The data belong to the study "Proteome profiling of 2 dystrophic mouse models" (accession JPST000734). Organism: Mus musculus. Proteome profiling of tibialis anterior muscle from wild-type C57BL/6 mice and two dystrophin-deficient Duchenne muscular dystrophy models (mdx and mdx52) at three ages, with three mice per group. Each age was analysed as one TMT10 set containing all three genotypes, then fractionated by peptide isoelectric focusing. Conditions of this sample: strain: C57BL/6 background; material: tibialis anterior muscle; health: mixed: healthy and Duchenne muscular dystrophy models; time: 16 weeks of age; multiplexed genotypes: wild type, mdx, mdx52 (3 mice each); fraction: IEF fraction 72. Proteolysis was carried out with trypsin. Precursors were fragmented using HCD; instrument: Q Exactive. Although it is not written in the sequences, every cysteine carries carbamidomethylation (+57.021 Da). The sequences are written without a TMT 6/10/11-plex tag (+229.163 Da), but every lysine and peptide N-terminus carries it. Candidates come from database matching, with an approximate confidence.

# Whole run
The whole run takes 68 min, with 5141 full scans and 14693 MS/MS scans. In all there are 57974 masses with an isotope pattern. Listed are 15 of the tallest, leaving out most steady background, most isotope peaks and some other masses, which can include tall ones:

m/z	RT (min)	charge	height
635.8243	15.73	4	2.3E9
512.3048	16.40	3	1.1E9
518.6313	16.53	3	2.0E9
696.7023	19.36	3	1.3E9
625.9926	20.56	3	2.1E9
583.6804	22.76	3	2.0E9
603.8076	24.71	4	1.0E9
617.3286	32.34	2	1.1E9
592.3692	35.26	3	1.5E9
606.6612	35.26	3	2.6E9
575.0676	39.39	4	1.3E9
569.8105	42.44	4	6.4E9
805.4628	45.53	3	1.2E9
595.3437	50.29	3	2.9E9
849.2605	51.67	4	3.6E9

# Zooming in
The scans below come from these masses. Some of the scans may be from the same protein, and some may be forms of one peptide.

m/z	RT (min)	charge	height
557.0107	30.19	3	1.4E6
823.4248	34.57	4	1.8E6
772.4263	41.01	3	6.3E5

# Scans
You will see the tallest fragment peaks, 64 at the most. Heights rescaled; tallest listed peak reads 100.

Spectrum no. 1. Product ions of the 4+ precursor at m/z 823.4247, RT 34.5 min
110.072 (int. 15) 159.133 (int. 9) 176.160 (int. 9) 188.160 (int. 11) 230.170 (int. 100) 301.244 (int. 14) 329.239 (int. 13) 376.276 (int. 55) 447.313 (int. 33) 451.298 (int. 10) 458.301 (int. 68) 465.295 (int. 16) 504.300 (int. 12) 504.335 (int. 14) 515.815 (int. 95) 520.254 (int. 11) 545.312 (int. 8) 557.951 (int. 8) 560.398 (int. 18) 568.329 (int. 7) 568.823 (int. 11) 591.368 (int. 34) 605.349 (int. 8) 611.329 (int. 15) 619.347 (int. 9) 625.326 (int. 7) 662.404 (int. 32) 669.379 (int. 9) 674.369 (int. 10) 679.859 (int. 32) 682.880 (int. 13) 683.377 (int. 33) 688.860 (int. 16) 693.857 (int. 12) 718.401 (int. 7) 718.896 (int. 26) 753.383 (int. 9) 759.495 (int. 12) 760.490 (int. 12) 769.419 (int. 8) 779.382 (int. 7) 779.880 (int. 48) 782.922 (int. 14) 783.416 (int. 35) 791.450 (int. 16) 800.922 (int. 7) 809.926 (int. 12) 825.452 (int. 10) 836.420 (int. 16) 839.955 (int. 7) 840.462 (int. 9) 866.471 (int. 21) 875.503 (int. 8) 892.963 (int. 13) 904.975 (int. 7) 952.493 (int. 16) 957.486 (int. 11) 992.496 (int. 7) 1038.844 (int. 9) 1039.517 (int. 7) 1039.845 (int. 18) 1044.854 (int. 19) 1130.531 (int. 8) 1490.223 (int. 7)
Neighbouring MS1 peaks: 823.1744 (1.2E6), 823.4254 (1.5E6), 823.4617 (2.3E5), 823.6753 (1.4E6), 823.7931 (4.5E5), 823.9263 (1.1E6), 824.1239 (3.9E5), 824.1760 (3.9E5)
Proposed peptide: VNKECCHGDLLECADDRAELAK [0.99]
Ions assigned: 230.170: intact tag, 376.276: y1, 779.880: b9++, 447.313: y2, 560.398: y3, 836.420: b10++, 465.295: b4++, 110.072: imm. H, 301.244: a1, 329.239: b1, 892.963: b11++, 693.857: b7++, 520.254: b9+++, 957.486: b12++, 1130.531: b15++, 545.312: b5++, 557.951: b10+++, 625.326: b6++

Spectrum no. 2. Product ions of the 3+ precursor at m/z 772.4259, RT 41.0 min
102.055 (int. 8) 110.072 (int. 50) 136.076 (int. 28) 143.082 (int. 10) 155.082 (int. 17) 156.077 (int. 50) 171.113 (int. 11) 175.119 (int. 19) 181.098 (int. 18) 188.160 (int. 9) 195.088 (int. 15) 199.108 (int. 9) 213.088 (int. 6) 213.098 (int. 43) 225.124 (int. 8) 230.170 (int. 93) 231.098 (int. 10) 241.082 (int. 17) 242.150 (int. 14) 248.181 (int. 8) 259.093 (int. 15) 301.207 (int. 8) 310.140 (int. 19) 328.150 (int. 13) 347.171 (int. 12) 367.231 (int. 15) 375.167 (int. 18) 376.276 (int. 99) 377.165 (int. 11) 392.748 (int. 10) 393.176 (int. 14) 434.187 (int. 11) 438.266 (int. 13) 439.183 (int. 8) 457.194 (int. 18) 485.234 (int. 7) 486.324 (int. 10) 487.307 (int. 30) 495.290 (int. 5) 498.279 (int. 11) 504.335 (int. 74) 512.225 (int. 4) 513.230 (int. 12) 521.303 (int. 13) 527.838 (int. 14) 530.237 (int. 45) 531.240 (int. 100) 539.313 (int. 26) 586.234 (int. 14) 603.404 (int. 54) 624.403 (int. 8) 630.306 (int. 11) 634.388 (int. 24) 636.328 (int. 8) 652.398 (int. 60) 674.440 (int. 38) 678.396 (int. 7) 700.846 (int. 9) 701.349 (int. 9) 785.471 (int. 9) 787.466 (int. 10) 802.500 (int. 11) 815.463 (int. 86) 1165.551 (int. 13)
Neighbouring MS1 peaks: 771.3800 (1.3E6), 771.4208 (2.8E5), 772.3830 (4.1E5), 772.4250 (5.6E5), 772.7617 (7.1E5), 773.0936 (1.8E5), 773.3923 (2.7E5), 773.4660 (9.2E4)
Proposed peptide: HATIYPTEEELQAVQK [0.99]
Ions assigned: 376.276: y1, 230.170: intact tag, 815.463: b5, 504.335: y2, 652.398: b4, 603.404: y3, 110.072: imm. H, 674.440: y4, 487.307: y2-NH3, 136.076: imm. Y, 539.313: b3, 634.388: b4-H2O, 310.140: internal-PTE-H2O, 457.194: internal-PTEE, 181.098: internal-PT-H2O, 241.082: internal-EE-H2O, 367.231: b1, 259.093: internal-EE, 242.150: internal-LQ, 586.234: internal-PTEEE, 438.266: b2, 521.303: b3-H2O, 328.150: internal-PTE, 498.279: b7-H2O++, 171.113: internal-AV, 802.500: y5, 486.324: y2-H2O, 231.098: internal-TE, 787.466: a5, 701.349: b10++ 13C, 199.108: internal-PT, 785.471: y5-NH3, 700.846: b10++, 624.403: a4, 636.328: b9++, 102.055: imm. E, 213.088: internal-TE-H2O

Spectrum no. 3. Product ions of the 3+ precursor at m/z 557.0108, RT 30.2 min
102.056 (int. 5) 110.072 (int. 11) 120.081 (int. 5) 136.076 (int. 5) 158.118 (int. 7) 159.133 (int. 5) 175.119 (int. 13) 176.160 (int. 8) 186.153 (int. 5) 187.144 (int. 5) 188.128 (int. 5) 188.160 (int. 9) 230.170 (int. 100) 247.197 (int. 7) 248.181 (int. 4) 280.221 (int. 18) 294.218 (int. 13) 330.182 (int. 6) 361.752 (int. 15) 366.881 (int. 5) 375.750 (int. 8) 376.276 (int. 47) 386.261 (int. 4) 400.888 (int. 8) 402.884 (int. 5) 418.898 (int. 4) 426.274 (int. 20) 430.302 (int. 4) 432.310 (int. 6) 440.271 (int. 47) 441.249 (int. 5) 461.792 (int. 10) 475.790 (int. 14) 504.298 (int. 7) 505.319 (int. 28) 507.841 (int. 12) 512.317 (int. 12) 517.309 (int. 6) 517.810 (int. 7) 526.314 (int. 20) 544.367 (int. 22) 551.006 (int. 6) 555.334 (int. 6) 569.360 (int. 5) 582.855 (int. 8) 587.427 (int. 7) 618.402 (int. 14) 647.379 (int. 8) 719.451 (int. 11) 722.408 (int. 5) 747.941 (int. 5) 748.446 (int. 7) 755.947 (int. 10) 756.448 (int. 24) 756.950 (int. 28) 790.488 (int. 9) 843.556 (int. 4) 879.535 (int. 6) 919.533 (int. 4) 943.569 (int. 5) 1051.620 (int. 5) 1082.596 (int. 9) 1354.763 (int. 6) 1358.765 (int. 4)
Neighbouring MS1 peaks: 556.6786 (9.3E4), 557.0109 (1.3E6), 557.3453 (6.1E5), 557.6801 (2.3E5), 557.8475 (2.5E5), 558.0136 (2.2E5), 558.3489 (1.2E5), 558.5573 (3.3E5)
Proposed peptide: KYEATLEK [0.99]
Ions assigned: 230.170: intact tag, 440.271: b3++, 376.276: y1, 505.319: y2, 526.314: b5++, 618.402: y3, 475.790: b4++, 294.218: b1++, 719.451: y4, 790.488: y5, 1082.596: y7, 375.750: b2++, 582.855: b6++, 647.379: b7++, 587.427: b1, 517.810: b5-H2O++ 13C, 517.309: b5-H2O++, 551.006: precursor-H2O+++, 879.535: b3, 136.076: imm. Y, 1051.620: b5, 102.056: imm. E, 919.533: y6

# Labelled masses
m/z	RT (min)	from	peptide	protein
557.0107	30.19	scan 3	KYEATLEK	Alb
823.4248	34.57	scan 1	VNKECCHGDLLECADDRAELAK	Alb
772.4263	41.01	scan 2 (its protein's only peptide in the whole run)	HATIYPTEEELQAVQK	Zfr (rests on one peptide)

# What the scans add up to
- Scans 1 and 3: 2 peptides of Albumin (Alb, P07724). These scans cover residues 265-286 and 376-383 of its 608 residues.